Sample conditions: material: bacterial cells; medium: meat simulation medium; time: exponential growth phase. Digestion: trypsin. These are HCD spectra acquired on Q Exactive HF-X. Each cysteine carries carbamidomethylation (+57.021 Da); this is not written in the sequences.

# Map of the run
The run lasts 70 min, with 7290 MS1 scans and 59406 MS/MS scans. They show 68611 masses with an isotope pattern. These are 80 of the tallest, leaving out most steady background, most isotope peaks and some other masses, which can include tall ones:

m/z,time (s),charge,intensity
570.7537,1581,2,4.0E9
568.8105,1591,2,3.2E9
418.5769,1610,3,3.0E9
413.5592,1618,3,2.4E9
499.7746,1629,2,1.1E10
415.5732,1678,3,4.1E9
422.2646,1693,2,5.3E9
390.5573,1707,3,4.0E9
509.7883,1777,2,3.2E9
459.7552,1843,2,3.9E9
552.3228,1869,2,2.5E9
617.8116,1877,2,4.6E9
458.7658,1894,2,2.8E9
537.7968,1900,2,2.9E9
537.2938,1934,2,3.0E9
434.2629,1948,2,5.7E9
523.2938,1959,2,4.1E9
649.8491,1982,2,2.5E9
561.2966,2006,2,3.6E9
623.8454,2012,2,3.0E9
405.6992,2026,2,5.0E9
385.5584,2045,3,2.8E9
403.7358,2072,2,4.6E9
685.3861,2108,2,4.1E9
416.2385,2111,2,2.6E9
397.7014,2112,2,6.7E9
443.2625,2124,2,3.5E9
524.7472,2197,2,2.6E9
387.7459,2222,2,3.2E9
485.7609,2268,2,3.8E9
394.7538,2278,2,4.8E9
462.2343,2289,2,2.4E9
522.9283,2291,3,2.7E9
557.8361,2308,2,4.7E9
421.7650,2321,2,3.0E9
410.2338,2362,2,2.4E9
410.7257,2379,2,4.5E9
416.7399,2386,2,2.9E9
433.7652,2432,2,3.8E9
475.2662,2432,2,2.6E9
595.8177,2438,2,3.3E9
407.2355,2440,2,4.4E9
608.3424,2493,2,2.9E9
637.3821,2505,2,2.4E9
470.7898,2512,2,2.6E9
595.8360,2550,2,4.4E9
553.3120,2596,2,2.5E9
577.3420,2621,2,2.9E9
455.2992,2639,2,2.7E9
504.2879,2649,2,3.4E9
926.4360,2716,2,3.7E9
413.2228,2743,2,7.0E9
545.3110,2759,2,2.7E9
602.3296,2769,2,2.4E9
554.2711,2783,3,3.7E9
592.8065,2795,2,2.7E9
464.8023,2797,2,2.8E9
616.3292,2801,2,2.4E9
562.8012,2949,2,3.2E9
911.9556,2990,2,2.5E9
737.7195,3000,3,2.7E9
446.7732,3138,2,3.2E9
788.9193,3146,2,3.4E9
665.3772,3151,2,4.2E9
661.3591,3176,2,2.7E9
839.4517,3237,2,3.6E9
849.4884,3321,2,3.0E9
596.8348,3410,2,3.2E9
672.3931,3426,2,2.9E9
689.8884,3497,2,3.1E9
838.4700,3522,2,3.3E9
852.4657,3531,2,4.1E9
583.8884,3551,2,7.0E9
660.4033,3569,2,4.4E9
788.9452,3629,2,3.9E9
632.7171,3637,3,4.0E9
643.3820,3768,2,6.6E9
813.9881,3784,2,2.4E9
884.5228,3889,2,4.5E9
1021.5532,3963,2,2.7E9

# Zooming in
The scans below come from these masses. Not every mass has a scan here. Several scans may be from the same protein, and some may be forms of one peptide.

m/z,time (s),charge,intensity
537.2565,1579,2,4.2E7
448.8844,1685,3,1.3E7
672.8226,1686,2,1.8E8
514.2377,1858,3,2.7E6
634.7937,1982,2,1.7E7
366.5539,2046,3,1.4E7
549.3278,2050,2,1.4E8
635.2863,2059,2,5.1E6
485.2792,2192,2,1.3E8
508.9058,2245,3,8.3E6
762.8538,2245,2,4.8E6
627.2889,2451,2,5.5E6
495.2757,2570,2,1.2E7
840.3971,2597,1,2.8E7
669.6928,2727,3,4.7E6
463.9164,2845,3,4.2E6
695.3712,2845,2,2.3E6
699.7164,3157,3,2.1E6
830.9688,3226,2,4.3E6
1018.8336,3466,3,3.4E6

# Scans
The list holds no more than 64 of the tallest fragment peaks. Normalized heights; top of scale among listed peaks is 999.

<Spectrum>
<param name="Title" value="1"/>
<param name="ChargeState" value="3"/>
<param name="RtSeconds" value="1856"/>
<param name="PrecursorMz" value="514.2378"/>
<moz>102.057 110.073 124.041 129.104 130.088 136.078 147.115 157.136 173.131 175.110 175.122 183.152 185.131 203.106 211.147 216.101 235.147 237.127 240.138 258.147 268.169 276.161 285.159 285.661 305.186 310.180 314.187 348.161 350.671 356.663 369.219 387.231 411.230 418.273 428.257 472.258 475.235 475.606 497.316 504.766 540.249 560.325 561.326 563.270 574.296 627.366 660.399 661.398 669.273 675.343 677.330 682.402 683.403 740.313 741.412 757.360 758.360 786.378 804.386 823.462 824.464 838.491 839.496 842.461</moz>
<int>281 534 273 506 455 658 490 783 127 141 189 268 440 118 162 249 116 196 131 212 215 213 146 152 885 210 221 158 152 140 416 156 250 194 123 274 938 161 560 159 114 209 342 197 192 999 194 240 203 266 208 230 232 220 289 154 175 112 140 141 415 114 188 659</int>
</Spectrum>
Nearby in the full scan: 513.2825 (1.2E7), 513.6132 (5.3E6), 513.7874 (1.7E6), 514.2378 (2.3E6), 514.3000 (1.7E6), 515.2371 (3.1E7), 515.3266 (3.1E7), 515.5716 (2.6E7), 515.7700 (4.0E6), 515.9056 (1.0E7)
Explained peaks: no ion series assigned
Possible sequences: none found

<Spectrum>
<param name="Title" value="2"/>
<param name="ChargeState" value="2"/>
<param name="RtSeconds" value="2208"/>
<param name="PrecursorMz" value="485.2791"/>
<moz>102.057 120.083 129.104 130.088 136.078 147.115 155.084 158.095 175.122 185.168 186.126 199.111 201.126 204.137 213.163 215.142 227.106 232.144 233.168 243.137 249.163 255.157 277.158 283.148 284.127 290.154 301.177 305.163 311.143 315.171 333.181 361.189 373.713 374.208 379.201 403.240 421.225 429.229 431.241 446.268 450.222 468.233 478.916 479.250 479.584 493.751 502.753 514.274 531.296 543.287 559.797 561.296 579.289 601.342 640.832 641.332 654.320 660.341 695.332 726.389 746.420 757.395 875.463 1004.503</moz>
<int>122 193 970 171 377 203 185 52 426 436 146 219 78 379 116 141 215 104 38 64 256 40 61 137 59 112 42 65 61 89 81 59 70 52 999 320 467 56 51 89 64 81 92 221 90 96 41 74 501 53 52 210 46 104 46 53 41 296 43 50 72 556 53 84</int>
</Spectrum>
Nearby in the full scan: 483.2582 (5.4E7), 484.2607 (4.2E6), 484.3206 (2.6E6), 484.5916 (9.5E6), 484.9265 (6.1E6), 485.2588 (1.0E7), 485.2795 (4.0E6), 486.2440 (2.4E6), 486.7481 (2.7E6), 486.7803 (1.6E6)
Explained peaks:
- y7(2+), 379.20
- y7, 757.40
- y5, 531.30
- a2, 185.17
- y1, 175.12
- y6, 660.34
- immonium E, 102.06
- b2, 213.16
- y2, 232.14
- y5-17, 514.27
- y3, 361.19
- internal PEG, 284.13
- y1-17, 158.10
Possible sequences: {"LVPEGIEGR": "near certain"}
From: Inosine-5'-monophosphate dehydrogenase (guaB, A0A1D2KFH5)

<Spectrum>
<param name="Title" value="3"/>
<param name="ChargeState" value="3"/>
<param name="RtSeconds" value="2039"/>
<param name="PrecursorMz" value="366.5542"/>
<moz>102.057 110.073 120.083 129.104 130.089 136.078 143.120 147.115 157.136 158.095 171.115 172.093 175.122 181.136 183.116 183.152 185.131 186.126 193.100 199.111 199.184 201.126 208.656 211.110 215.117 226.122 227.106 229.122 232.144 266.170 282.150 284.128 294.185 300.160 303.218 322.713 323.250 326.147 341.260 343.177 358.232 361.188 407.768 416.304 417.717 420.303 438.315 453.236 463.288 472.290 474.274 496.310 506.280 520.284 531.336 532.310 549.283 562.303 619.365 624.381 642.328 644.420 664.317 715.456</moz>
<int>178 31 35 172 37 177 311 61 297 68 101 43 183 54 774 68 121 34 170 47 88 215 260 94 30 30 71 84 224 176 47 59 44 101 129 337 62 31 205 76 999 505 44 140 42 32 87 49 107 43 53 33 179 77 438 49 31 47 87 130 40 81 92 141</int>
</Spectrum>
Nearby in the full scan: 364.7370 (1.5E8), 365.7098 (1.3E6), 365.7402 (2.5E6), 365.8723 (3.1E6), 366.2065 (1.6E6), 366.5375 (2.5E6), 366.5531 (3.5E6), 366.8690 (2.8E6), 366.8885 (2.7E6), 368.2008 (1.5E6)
Against scan 2, the neutral mass is about 128.10 Da heavier. Recurring here: scan 2's y1, y2 and y3. Moved by the same mass: that scan's b2 to 341.26 (b3 here).
Explained peaks:
- y3, 361.19
- y2, 232.14
- b3, 341.26
- y1, 175.12
- immonium E, 102.06
- b6, 624.38
- internal EGI, 300.16
- b4, 438.32
- y3-18, 343.18
- y1-17, 158.10
- b3-18, 323.25
- internal PEG, 284.13
- y4, 474.27
- internal EGI-18, 282.15
- y3-18(2+), 172.09
- y6-18, 642.33
- b4-18, 420.30
- y2-17, 215.12
Possible sequences: {"KLVPEGIEGR": "near certain"}
From: Inosine-5'-monophosphate dehydrogenase (guaB, A0A1D2KFH5)

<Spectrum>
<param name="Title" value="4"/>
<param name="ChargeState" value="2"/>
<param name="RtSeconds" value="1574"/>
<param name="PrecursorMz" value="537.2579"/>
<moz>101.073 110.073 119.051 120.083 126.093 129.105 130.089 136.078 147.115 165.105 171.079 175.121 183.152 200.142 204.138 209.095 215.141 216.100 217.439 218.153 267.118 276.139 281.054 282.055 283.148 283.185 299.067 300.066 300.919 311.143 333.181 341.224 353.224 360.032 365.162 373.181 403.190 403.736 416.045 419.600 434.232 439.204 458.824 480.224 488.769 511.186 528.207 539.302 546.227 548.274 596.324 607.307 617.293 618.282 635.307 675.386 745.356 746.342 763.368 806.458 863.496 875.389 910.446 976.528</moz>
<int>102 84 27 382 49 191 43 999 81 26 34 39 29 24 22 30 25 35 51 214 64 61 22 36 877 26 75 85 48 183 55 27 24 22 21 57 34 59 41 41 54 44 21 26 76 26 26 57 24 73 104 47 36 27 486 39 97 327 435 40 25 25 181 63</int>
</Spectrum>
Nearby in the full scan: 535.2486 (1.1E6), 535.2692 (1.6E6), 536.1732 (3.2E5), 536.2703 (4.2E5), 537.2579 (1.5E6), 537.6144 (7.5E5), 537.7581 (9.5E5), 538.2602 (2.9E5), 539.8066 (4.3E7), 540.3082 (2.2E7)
Explained peaks:
- immonium Y, 136.08
- a2, 283.15
- y6, 635.31
- y7, 763.37
- immonium F, 120.08
- y7-17, 746.34
- y2, 218.15
- y1-18, 129.11
- b2, 311.14
- y8, 910.45
- immonium Q, 101.07
- y7-18, 745.36
- y1, 147.12
- y5, 548.27
- internal FQ, 276.14
- y7-18(2+), 373.18
- y3, 333.18
- y4, 434.23
- b3, 439.20
- y1-17, 130.09
- y6-18, 617.29
- internal QS, 216.10
- y6-17, 618.28
- y2-18, 200.14
Possible sequences: {"YFQSNTDAK": "near certain"}
From: Inosine-5'-monophosphate dehydrogenase (guaB, A0A1D2KFH5)

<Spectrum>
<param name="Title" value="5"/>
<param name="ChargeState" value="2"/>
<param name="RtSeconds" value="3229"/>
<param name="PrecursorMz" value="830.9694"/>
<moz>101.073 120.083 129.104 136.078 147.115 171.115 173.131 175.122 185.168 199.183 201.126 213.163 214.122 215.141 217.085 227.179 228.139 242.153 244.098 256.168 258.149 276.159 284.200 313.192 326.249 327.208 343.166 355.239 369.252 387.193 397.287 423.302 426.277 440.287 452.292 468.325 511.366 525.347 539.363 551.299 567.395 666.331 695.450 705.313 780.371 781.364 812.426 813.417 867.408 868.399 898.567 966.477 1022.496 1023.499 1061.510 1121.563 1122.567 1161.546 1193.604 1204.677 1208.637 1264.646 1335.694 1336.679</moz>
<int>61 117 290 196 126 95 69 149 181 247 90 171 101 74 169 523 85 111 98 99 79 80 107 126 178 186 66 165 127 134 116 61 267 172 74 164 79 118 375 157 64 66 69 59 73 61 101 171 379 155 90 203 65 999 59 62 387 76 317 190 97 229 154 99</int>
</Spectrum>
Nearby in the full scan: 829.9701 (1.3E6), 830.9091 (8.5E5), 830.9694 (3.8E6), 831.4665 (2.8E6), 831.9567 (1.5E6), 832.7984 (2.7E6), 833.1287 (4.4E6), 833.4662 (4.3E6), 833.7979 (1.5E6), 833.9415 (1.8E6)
Explained peaks:
- y9, 1023.50
- b2, 227.18
- y10, 1122.57
- y7, 867.41
- b6, 539.36
- y11, 1193.60
- a2, 199.18
- y12, 1264.65
- y8, 966.48
- internal AVGV, 327.21
- internal LV-28, 185.17
- b3, 326.25
- internal LV, 213.16
- internal DT, 217.09
- internal LVAA, 355.24
- b5, 468.33
- y4, 551.30
- y13, 1335.69
- y1, 175.12
- internal VAAA, 313.19
- immonium F, 120.08
- b4, 397.29
- internal VAA, 242.15
- internal LVA, 284.20
- internal AAA, 214.12
- internal VGV, 256.17
- internal VA, 171.12
- internal AVG, 228.14
- a6, 511.37
- y6, 780.37
- b8, 695.45
- y5, 666.33
- immonium Q, 101.07
Possible sequences: {"LLVAAAVGVSNDTFQR": "near certain"}
From: Inosine-5'-monophosphate dehydrogenase (guaB, A0A1D2KFH5)

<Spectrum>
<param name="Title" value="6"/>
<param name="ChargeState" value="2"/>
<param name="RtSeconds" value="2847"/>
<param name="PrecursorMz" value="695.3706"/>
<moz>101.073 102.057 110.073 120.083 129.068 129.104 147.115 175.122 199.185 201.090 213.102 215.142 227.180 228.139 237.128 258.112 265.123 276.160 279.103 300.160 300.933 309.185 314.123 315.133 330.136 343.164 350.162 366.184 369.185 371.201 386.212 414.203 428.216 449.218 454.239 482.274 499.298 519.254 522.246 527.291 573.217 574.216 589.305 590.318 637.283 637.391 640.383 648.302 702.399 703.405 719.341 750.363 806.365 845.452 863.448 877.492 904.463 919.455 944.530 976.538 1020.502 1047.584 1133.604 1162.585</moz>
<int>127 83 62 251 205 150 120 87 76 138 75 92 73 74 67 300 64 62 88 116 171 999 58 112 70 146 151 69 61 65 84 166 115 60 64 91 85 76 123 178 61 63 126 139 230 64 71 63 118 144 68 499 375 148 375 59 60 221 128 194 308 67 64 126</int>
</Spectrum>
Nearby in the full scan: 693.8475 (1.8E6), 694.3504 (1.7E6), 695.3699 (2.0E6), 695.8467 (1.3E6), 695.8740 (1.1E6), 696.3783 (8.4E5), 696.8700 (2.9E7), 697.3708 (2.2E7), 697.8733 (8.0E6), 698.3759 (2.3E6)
Explained peaks:
- y7, 750.36
- y8, 863.45
- y6, 637.28
- b2, 129.07
- y9, 976.54
- b6, 527.29
- b5, 414.20
- y3, 350.16
- y8-18, 845.45
- b4, 343.16
- a2, 101.07
- y11, 1162.59
- y5, 522.25
- internal DAL, 300.16
- a5, 386.21
- y2, 213.10
- b3, 228.14
- b7, 640.38
- y10, 1047.58
- immonium H, 110.07
Possible sequences: {"AGVDALIIDTAHGH": "near certain"}
From: Inosine-5'-monophosphate dehydrogenase (guaB, A0A1D2KFH5)

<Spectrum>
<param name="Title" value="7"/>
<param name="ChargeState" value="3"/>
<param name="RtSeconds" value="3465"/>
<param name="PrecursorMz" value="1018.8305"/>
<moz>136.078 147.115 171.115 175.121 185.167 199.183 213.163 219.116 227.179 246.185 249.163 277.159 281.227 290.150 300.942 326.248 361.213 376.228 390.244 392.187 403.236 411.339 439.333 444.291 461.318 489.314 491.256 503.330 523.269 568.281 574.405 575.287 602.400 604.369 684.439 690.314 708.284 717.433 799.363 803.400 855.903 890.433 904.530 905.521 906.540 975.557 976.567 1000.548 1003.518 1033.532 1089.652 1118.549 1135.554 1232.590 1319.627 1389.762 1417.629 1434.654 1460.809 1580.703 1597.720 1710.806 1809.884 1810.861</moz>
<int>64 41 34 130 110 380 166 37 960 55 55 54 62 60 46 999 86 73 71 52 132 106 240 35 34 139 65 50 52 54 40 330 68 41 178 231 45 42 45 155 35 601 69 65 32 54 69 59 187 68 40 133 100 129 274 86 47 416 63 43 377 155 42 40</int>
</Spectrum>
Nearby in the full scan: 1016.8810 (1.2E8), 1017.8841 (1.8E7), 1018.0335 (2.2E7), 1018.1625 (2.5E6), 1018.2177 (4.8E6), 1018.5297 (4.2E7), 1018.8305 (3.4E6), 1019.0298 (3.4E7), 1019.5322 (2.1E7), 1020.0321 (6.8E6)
Explained peaks:
- y1, 175.12
- y10, 1135.55
- immonium Y, 136.08
- y10(2+), 568.28
- y4, 523.27
Possible sequences: {"AIAAGGNAVMLGSMLAGTDESPGDTEIYQGR selected as M+2": "long shot", "AIAAGGN[Deamidated]AVMLGSMLAGTDESPGDTEIYQGR selected as M+1": "long shot"}
Deamidation and a 13C precursor both add about 1 Da.
From: Inosine-5'-monophosphate dehydrogenase (guaB, A0A1D2KFH5), if the peptide is right

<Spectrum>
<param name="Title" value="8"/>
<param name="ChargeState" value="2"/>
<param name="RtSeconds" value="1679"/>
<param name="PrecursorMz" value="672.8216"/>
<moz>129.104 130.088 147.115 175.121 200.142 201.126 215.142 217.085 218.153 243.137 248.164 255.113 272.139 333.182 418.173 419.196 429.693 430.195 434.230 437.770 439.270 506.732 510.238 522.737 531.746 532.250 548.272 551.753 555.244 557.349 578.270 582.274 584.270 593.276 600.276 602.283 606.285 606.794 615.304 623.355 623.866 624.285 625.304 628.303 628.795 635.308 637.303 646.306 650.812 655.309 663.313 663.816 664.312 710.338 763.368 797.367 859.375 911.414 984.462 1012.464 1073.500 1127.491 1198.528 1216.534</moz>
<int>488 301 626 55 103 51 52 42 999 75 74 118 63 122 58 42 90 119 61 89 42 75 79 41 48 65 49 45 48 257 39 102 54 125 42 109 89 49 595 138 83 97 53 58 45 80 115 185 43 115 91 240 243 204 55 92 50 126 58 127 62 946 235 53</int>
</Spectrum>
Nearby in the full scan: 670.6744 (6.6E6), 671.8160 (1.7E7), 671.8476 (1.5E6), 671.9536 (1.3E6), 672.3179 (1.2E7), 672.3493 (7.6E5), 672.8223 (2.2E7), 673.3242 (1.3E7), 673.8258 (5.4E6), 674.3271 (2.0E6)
Compared with scan 4, the neutral mass is about 271.13 Da heavier. The peaks in common include that scan's y1, y2, y3, y4, y5, y6 and y7. Moved by the same mass: that scan's b2 to 582.27 (b4 here), b3 to 710.34 (b5 here).
Explained peaks:
- y2, 218.15
- b9, 1127.49
- y1, 147.12
- y10(2+), 615.30
- y1-18, 129.10
- y1-17, 130.09
- precursor-17(2+), 664.31
- precursor-18(2+), 663.82
- b10, 1198.53
- b5, 710.34
- b8, 1012.46
- b7, 911.41
- y3, 333.18
- b2-17, 255.11
- y2-18, 200.14
- b4, 582.27
- b6, 797.37
- y6, 635.31
- b8(2+), 506.73
- b2, 272.14
- y9, 1073.50
- y4, 434.23
- b3-17, 418.17
- a8, 984.46
- y7, 763.37
- y2-17, 201.13
- y10-17(2+), 606.79
- y5, 548.27
- b9-18(2+), 555.24
- internal TD, 217.09
Possible sequences: {"DRYFQSNTDAK": "near certain"}
From: Inosine-5'-monophosphate dehydrogenase (guaB, A0A1D2KFH5)

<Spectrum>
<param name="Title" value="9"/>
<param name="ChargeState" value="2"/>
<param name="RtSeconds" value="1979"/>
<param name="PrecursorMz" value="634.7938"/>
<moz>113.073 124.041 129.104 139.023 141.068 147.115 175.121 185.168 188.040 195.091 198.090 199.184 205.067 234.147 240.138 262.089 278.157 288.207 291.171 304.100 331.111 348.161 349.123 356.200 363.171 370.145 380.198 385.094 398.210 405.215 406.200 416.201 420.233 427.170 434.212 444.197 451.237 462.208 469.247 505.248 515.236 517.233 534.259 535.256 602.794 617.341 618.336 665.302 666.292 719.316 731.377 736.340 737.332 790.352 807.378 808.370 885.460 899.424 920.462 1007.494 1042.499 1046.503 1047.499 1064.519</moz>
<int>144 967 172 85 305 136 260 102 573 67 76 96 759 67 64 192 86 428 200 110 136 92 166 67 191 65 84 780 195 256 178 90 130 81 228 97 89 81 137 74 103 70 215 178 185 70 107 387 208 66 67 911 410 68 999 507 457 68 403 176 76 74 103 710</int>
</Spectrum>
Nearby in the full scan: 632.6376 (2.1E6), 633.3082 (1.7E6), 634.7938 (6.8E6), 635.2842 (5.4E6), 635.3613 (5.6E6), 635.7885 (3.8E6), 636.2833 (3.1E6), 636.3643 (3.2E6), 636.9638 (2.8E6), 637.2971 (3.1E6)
Explained peaks:
- y8, 807.38
- y7, 736.34
- b2, 205.07
- y11, 1064.52
- y9, 920.46
- y6, 665.30
- b2-64, 141.07
- y4, 405.22
- a5, 434.21
- y5, 534.26
- y3, 291.17
- b5-64, 398.21
- b3, 262.09
- precursor-64(2+), 602.79
- y10, 1007.49
- y1-18, 129.10
- b4, 349.12
- b6-64, 469.25
- b4-18, 331.11
- y1, 147.12
- b6-18, 515.24
- y11-17, 1047.50
- b5-18, 444.20
- b5, 462.21
- b3-64, 198.09
- y11-18, 1046.50
- y5-17, 517.23
- y8-17, 790.35
- y2, 234.15
- y7-17, 719.32
Possible sequences: {"GM[Oxidation]GSLAAMENGSK": "near certain"}
From: Inosine-5'-monophosphate dehydrogenase (guaB, A0A1D2KFH5)

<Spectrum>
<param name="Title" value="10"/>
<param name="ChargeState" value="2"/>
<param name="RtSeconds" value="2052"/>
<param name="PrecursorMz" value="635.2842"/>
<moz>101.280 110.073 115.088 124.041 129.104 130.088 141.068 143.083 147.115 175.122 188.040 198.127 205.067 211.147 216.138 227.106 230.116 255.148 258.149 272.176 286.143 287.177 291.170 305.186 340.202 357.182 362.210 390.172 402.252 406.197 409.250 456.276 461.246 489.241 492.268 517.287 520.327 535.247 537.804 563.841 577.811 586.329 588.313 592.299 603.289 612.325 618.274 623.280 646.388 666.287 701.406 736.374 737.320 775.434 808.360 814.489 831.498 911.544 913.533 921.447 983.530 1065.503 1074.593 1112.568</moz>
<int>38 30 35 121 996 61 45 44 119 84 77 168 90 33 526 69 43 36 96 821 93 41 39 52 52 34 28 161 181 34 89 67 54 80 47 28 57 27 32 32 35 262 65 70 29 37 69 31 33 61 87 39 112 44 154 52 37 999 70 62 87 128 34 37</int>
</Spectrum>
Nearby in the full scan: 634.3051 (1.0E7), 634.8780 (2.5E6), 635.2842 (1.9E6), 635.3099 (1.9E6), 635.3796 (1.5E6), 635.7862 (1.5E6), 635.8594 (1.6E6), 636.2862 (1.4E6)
Compared with scan 9, this peptide measures about 0.98 Da heavier. Recurring here: scan 9's b2, y1 and y3. Shifted by that mass: scan 9's y4 to 406.20, y5 to 535.25, y6 to 666.29, y7 to 737.32, y8 to 808.36.
Explained peaks:
- y1-18, 129.10
- y2-18, 216.14
- y8, 808.36
- y11, 1065.50
- y1, 147.12
- y7, 737.32
- b2, 205.07
- y9, 921.45
- y6, 666.29
- y1-17, 130.09
- b2-64, 141.07
- y3, 291.17
- y4, 406.20
- precursor-64(2+), 603.29
- y5, 535.25
Possible sequences: {"GM[Oxidation]GSLAAMEN[Deamidated]GSK": "near certain"}
From: Inosine-5'-monophosphate dehydrogenase (guaB, A0A1D2KFH5)

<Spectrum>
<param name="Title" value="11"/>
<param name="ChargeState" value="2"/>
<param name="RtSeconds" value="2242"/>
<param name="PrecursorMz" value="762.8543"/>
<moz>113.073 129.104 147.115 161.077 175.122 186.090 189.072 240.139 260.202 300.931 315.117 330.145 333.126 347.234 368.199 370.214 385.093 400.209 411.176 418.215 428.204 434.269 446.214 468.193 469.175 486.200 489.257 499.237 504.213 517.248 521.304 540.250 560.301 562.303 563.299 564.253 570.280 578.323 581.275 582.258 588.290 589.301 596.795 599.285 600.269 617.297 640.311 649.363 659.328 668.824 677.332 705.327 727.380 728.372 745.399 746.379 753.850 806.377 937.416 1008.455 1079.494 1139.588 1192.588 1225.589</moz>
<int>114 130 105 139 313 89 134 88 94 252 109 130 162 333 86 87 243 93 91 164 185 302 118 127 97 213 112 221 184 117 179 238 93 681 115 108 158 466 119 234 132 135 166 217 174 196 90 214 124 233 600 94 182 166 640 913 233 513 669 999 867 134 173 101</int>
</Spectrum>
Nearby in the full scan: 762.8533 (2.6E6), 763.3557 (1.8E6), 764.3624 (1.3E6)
Explained peaks:
- y9, 1008.46
- y10, 1079.49
- y5, 562.30
- y8, 937.42
- y6, 677.33
- y7, 806.38
- y1, 175.12
- y10(2+), 540.25
- y13(2+), 668.82
- precursor-18(2+), 753.85
- b6-18, 499.24
- b5-18, 428.20
- y11, 1192.59
- y11(2+), 596.80
- a5, 418.22
- b4, 333.13
- b7-18, 570.28
- a2, 161.08
- b2, 189.07
- b7, 588.29
- b5, 446.21
- b6, 517.25
- a6, 489.26
- b4-18, 315.12
- y12(2+), 640.31
Possible sequences: {"GMGSLAAMEN[Deamidated]GSKDR": "near certain"}
From: Inosine-5'-monophosphate dehydrogenase (guaB, A0A1D2KFH5)

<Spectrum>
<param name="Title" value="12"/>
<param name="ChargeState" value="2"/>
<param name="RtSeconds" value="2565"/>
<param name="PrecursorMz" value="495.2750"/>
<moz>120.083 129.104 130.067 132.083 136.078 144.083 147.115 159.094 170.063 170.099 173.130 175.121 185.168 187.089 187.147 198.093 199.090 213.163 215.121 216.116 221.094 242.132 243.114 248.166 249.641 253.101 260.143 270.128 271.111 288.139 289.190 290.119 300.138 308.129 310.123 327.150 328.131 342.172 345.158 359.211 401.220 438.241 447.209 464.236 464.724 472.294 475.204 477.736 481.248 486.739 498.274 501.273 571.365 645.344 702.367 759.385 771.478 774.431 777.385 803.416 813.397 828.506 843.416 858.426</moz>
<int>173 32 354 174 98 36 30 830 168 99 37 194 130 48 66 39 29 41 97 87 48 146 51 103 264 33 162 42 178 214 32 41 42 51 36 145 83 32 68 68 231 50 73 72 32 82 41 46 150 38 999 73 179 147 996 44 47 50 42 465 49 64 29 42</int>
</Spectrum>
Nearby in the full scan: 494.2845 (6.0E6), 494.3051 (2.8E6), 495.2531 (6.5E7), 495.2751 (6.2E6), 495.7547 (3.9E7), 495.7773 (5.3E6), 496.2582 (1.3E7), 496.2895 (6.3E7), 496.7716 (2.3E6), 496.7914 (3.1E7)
Explained peaks: no ion series assigned
Possible sequences: no confident match

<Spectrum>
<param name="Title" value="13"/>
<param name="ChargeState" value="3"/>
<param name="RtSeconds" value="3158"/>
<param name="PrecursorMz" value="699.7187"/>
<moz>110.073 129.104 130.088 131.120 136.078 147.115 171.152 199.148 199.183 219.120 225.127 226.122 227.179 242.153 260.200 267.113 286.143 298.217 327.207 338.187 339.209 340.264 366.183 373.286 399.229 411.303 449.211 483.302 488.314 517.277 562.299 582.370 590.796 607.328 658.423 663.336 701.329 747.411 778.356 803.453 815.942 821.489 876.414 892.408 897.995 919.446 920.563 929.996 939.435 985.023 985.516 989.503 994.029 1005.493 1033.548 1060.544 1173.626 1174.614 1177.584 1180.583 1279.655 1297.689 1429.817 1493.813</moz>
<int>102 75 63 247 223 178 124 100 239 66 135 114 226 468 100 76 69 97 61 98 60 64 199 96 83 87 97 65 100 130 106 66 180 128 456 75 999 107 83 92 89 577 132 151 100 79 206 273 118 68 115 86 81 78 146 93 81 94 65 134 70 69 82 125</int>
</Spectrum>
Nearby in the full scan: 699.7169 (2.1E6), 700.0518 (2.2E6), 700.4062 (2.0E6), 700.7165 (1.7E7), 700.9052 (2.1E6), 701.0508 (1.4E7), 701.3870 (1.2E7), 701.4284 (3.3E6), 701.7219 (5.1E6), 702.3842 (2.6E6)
Explained peaks:
- b10, 920.56
- y8, 892.41
- a2, 171.15
- b2, 199.15
- y7, 778.36
- y9, 1005.49
- y6, 663.34
- b7, 582.37
- y11, 1177.58
- b6, 483.30
- b4, 327.21
Possible sequences: {"VVAGVGVPQITAINDCASVAR": "very likely"}
From: Inosine-5'-monophosphate dehydrogenase (guaB, A0A1D2KFH5)
Probable second peptide in the scan: IQVEHPVTEM[Oxidation]VYGIDLIK/3 at m/z 700.71, with y1 147.12, b2 242.15, y2 260.20, y3 373.29, y4 488.31, b5 607.33, y6 658.42, b7 803.45, y7 821.49, b9 1033.55, b10 1180.58, b11 1279.66, y11 1297.69, y13 1493.81

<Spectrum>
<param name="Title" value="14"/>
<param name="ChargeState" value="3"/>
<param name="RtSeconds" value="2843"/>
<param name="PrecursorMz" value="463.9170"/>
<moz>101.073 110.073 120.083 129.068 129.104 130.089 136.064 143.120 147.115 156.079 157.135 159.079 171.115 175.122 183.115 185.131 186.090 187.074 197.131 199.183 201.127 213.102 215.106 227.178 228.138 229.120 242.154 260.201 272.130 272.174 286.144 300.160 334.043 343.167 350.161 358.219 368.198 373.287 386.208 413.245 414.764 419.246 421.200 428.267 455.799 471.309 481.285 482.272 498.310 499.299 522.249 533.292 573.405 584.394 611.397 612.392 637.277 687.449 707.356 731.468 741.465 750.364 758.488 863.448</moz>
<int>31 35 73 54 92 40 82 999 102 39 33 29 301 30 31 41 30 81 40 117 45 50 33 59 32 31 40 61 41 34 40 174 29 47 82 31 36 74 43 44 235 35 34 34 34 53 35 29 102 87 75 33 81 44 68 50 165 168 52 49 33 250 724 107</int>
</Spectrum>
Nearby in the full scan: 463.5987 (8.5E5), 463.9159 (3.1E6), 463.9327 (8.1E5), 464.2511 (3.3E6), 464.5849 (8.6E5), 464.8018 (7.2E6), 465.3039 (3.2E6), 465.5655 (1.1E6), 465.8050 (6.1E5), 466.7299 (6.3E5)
The same neutral mass as scan 6, in a different charge state and at about the same time. Shared peaks include scan 6's b3, b4, y2, y3, y5, y6, y7 and y8.
Explained peaks:
- y7, 750.36
- y6, 637.28
- y8, 863.45
- y3, 350.16
- y5, 522.25
- b2, 129.07
- y2, 213.10
- b4, 343.17
- y1, 156.08
- immonium H, 110.07
- y4, 421.20
- b3, 228.14
- a2, 101.07
Possible sequences: {"AGVDALIIDTAHGH": "near certain"}
From: Inosine-5'-monophosphate dehydrogenase (guaB, A0A1D2KFH5)

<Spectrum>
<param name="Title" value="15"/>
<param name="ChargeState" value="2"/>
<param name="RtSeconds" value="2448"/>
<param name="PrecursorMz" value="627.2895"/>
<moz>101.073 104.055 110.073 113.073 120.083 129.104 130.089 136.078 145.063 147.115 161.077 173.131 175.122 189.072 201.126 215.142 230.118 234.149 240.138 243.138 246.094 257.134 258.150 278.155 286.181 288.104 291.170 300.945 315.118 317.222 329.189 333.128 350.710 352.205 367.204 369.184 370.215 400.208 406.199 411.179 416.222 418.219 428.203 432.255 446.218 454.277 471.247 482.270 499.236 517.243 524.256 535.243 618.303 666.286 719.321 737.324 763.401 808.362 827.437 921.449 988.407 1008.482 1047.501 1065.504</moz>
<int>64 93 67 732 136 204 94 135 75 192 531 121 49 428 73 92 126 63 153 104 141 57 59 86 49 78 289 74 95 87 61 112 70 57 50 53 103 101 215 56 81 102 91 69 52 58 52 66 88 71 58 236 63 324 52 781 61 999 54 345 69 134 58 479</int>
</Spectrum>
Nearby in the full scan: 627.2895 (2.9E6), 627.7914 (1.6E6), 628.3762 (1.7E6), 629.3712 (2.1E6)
Relative to scan 10, this peptide measures about 15.99 Da lighter. Recurring here: that scan's y3, y4, y5, y6, y7, y8, y9 and y11. Shifted by that mass: scan 10's b2 to 189.07.
Explained peaks:
- y8, 808.36
- y7, 737.32
- a2, 161.08
- y11, 1065.50
- b2, 189.07
- y9, 921.45
- y6, 666.29
- y3, 291.17
- y5, 535.24
- y4, 406.20
- y1-18, 129.10
- y1, 147.12
- internal GSL-18, 240.14
- b3, 246.09
- y10, 1008.48
- internal SL-28, 173.13
- b4, 333.13
- a5, 418.22
- b4-18, 315.12
- y1-17, 130.09
- immonium M, 104.06
- b5-18, 428.20
- b6-18, 499.24
- internal GS, 145.06
- internal SL, 201.13
- y2, 234.15
- internal GSLA, 329.19
- internal GSL, 258.15
- y11-18, 1047.50
- b5, 446.22
Possible sequences: {"GMGSLAAMEN[Deamidated]GSK": "near certain"}
From: Inosine-5'-monophosphate dehydrogenase (guaB, A0A1D2KFH5)

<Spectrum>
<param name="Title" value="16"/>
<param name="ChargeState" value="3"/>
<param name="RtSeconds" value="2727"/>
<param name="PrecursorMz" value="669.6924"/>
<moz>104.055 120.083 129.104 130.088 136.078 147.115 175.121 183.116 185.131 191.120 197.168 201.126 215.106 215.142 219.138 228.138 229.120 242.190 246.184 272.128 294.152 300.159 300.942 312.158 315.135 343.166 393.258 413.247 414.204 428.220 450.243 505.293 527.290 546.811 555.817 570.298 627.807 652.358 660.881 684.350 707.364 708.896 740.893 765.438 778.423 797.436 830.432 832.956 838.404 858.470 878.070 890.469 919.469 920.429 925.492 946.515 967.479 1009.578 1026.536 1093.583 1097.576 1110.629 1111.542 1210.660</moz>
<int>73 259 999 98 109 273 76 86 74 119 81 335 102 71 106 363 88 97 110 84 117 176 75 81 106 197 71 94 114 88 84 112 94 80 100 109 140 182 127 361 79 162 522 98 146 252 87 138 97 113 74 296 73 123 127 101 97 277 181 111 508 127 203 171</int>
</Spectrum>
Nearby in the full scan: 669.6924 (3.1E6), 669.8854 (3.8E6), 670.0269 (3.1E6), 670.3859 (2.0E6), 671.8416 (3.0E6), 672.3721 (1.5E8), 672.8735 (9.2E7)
Compared with scan 14, this peptide measures about 617.33 Da heavier. Shared peaks include that scan's b3 and b4. Shifted by that mass: scan 14's y2 to 830.43 (y8 here).
Explained peaks:
- y1-18, 129.10
- y14(2+), 740.89
- b3, 228.14
- y13(2+), 684.35
- y17(2+), 890.47
- y1, 147.12
- y15(2+), 797.44
- b4, 343.17
- internal DAL, 300.16
- y14-64(2+), 708.90
- y12(2+), 627.81
- y16(2+), 832.96
- y2, 294.15
- b5, 414.20
- y17-64(2+), 858.47
- y11(2+), 570.30
- y15-64(2+), 765.44
- y1-17, 130.09
- b6, 527.29
- internal DALI, 413.25
- y8, 830.43
- internal GVD, 272.13
- y4, 450.24
- immonium M, 104.06
Possible sequences: {"AGVDALIIDTAHGHSVGVM[Oxidation]K": "near certain"}
From: Inosine-5'-monophosphate dehydrogenase (guaB, A0A1D2KFH5)
Probable second peptide in the scan: KIATFGDNVFVK/2 at m/z 669.88, with b2 242.19, y2 246.18, y3 393.26, y7 778.42, y8 925.49, b9 946.52, y9 1026.54, b10 1093.58, y10 1097.58, y11 1210.66

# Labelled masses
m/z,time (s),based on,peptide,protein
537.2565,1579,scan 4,YFQSNTDAK,guaB
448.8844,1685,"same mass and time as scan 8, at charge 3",DRYFQSNTDAK,guaB
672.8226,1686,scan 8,DRYFQSNTDAK,guaB
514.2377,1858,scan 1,not assigned,-
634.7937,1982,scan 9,GM[Oxidation]GSLAAMENGSK,guaB
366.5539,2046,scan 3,KLVPEGIEGR,guaB
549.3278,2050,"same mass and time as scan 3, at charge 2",KLVPEGIEGR,guaB
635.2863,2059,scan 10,GM[Oxidation]GSLAAMEN[Deamidated]GSK,guaB
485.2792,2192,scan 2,LVPEGIEGR,guaB
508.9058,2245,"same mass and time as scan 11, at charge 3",GMGSLAAMEN[Deamidated]GSKDR,guaB
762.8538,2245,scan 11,GMGSLAAMEN[Deamidated]GSKDR,guaB
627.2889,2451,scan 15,GMGSLAAMEN[Deamidated]GSK,guaB
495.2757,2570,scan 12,not assigned,-
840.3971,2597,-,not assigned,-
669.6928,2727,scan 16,AGVDALIIDTAHGHSVGVM[Oxidation]K,guaB
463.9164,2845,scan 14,AGVDALIIDTAHGH,guaB
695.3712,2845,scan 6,AGVDALIIDTAHGH,guaB
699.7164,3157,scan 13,VVAGVGVPQITAINDCASVAR,guaB
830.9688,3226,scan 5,LLVAAAVGVSNDTFQR,guaB
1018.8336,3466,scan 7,AIAAGGNAVMLGSMLAGTDESPGDTEIYQGR selected as M+2 (only a guess),"guaB, if the peptide is right"

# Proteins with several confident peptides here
- Scans 2, 3, 4, 5, 6, 8, 9, 10, 11, 13, 14, 15 and 16: 10 peptides of Inosine-5'-monophosphate dehydrogenase (guaB, A0A1D2KFH5). These scans cover residues 221-236, 243-262, 312-332 and 390-423 of its 491 residues. Scan 7 may belong here too.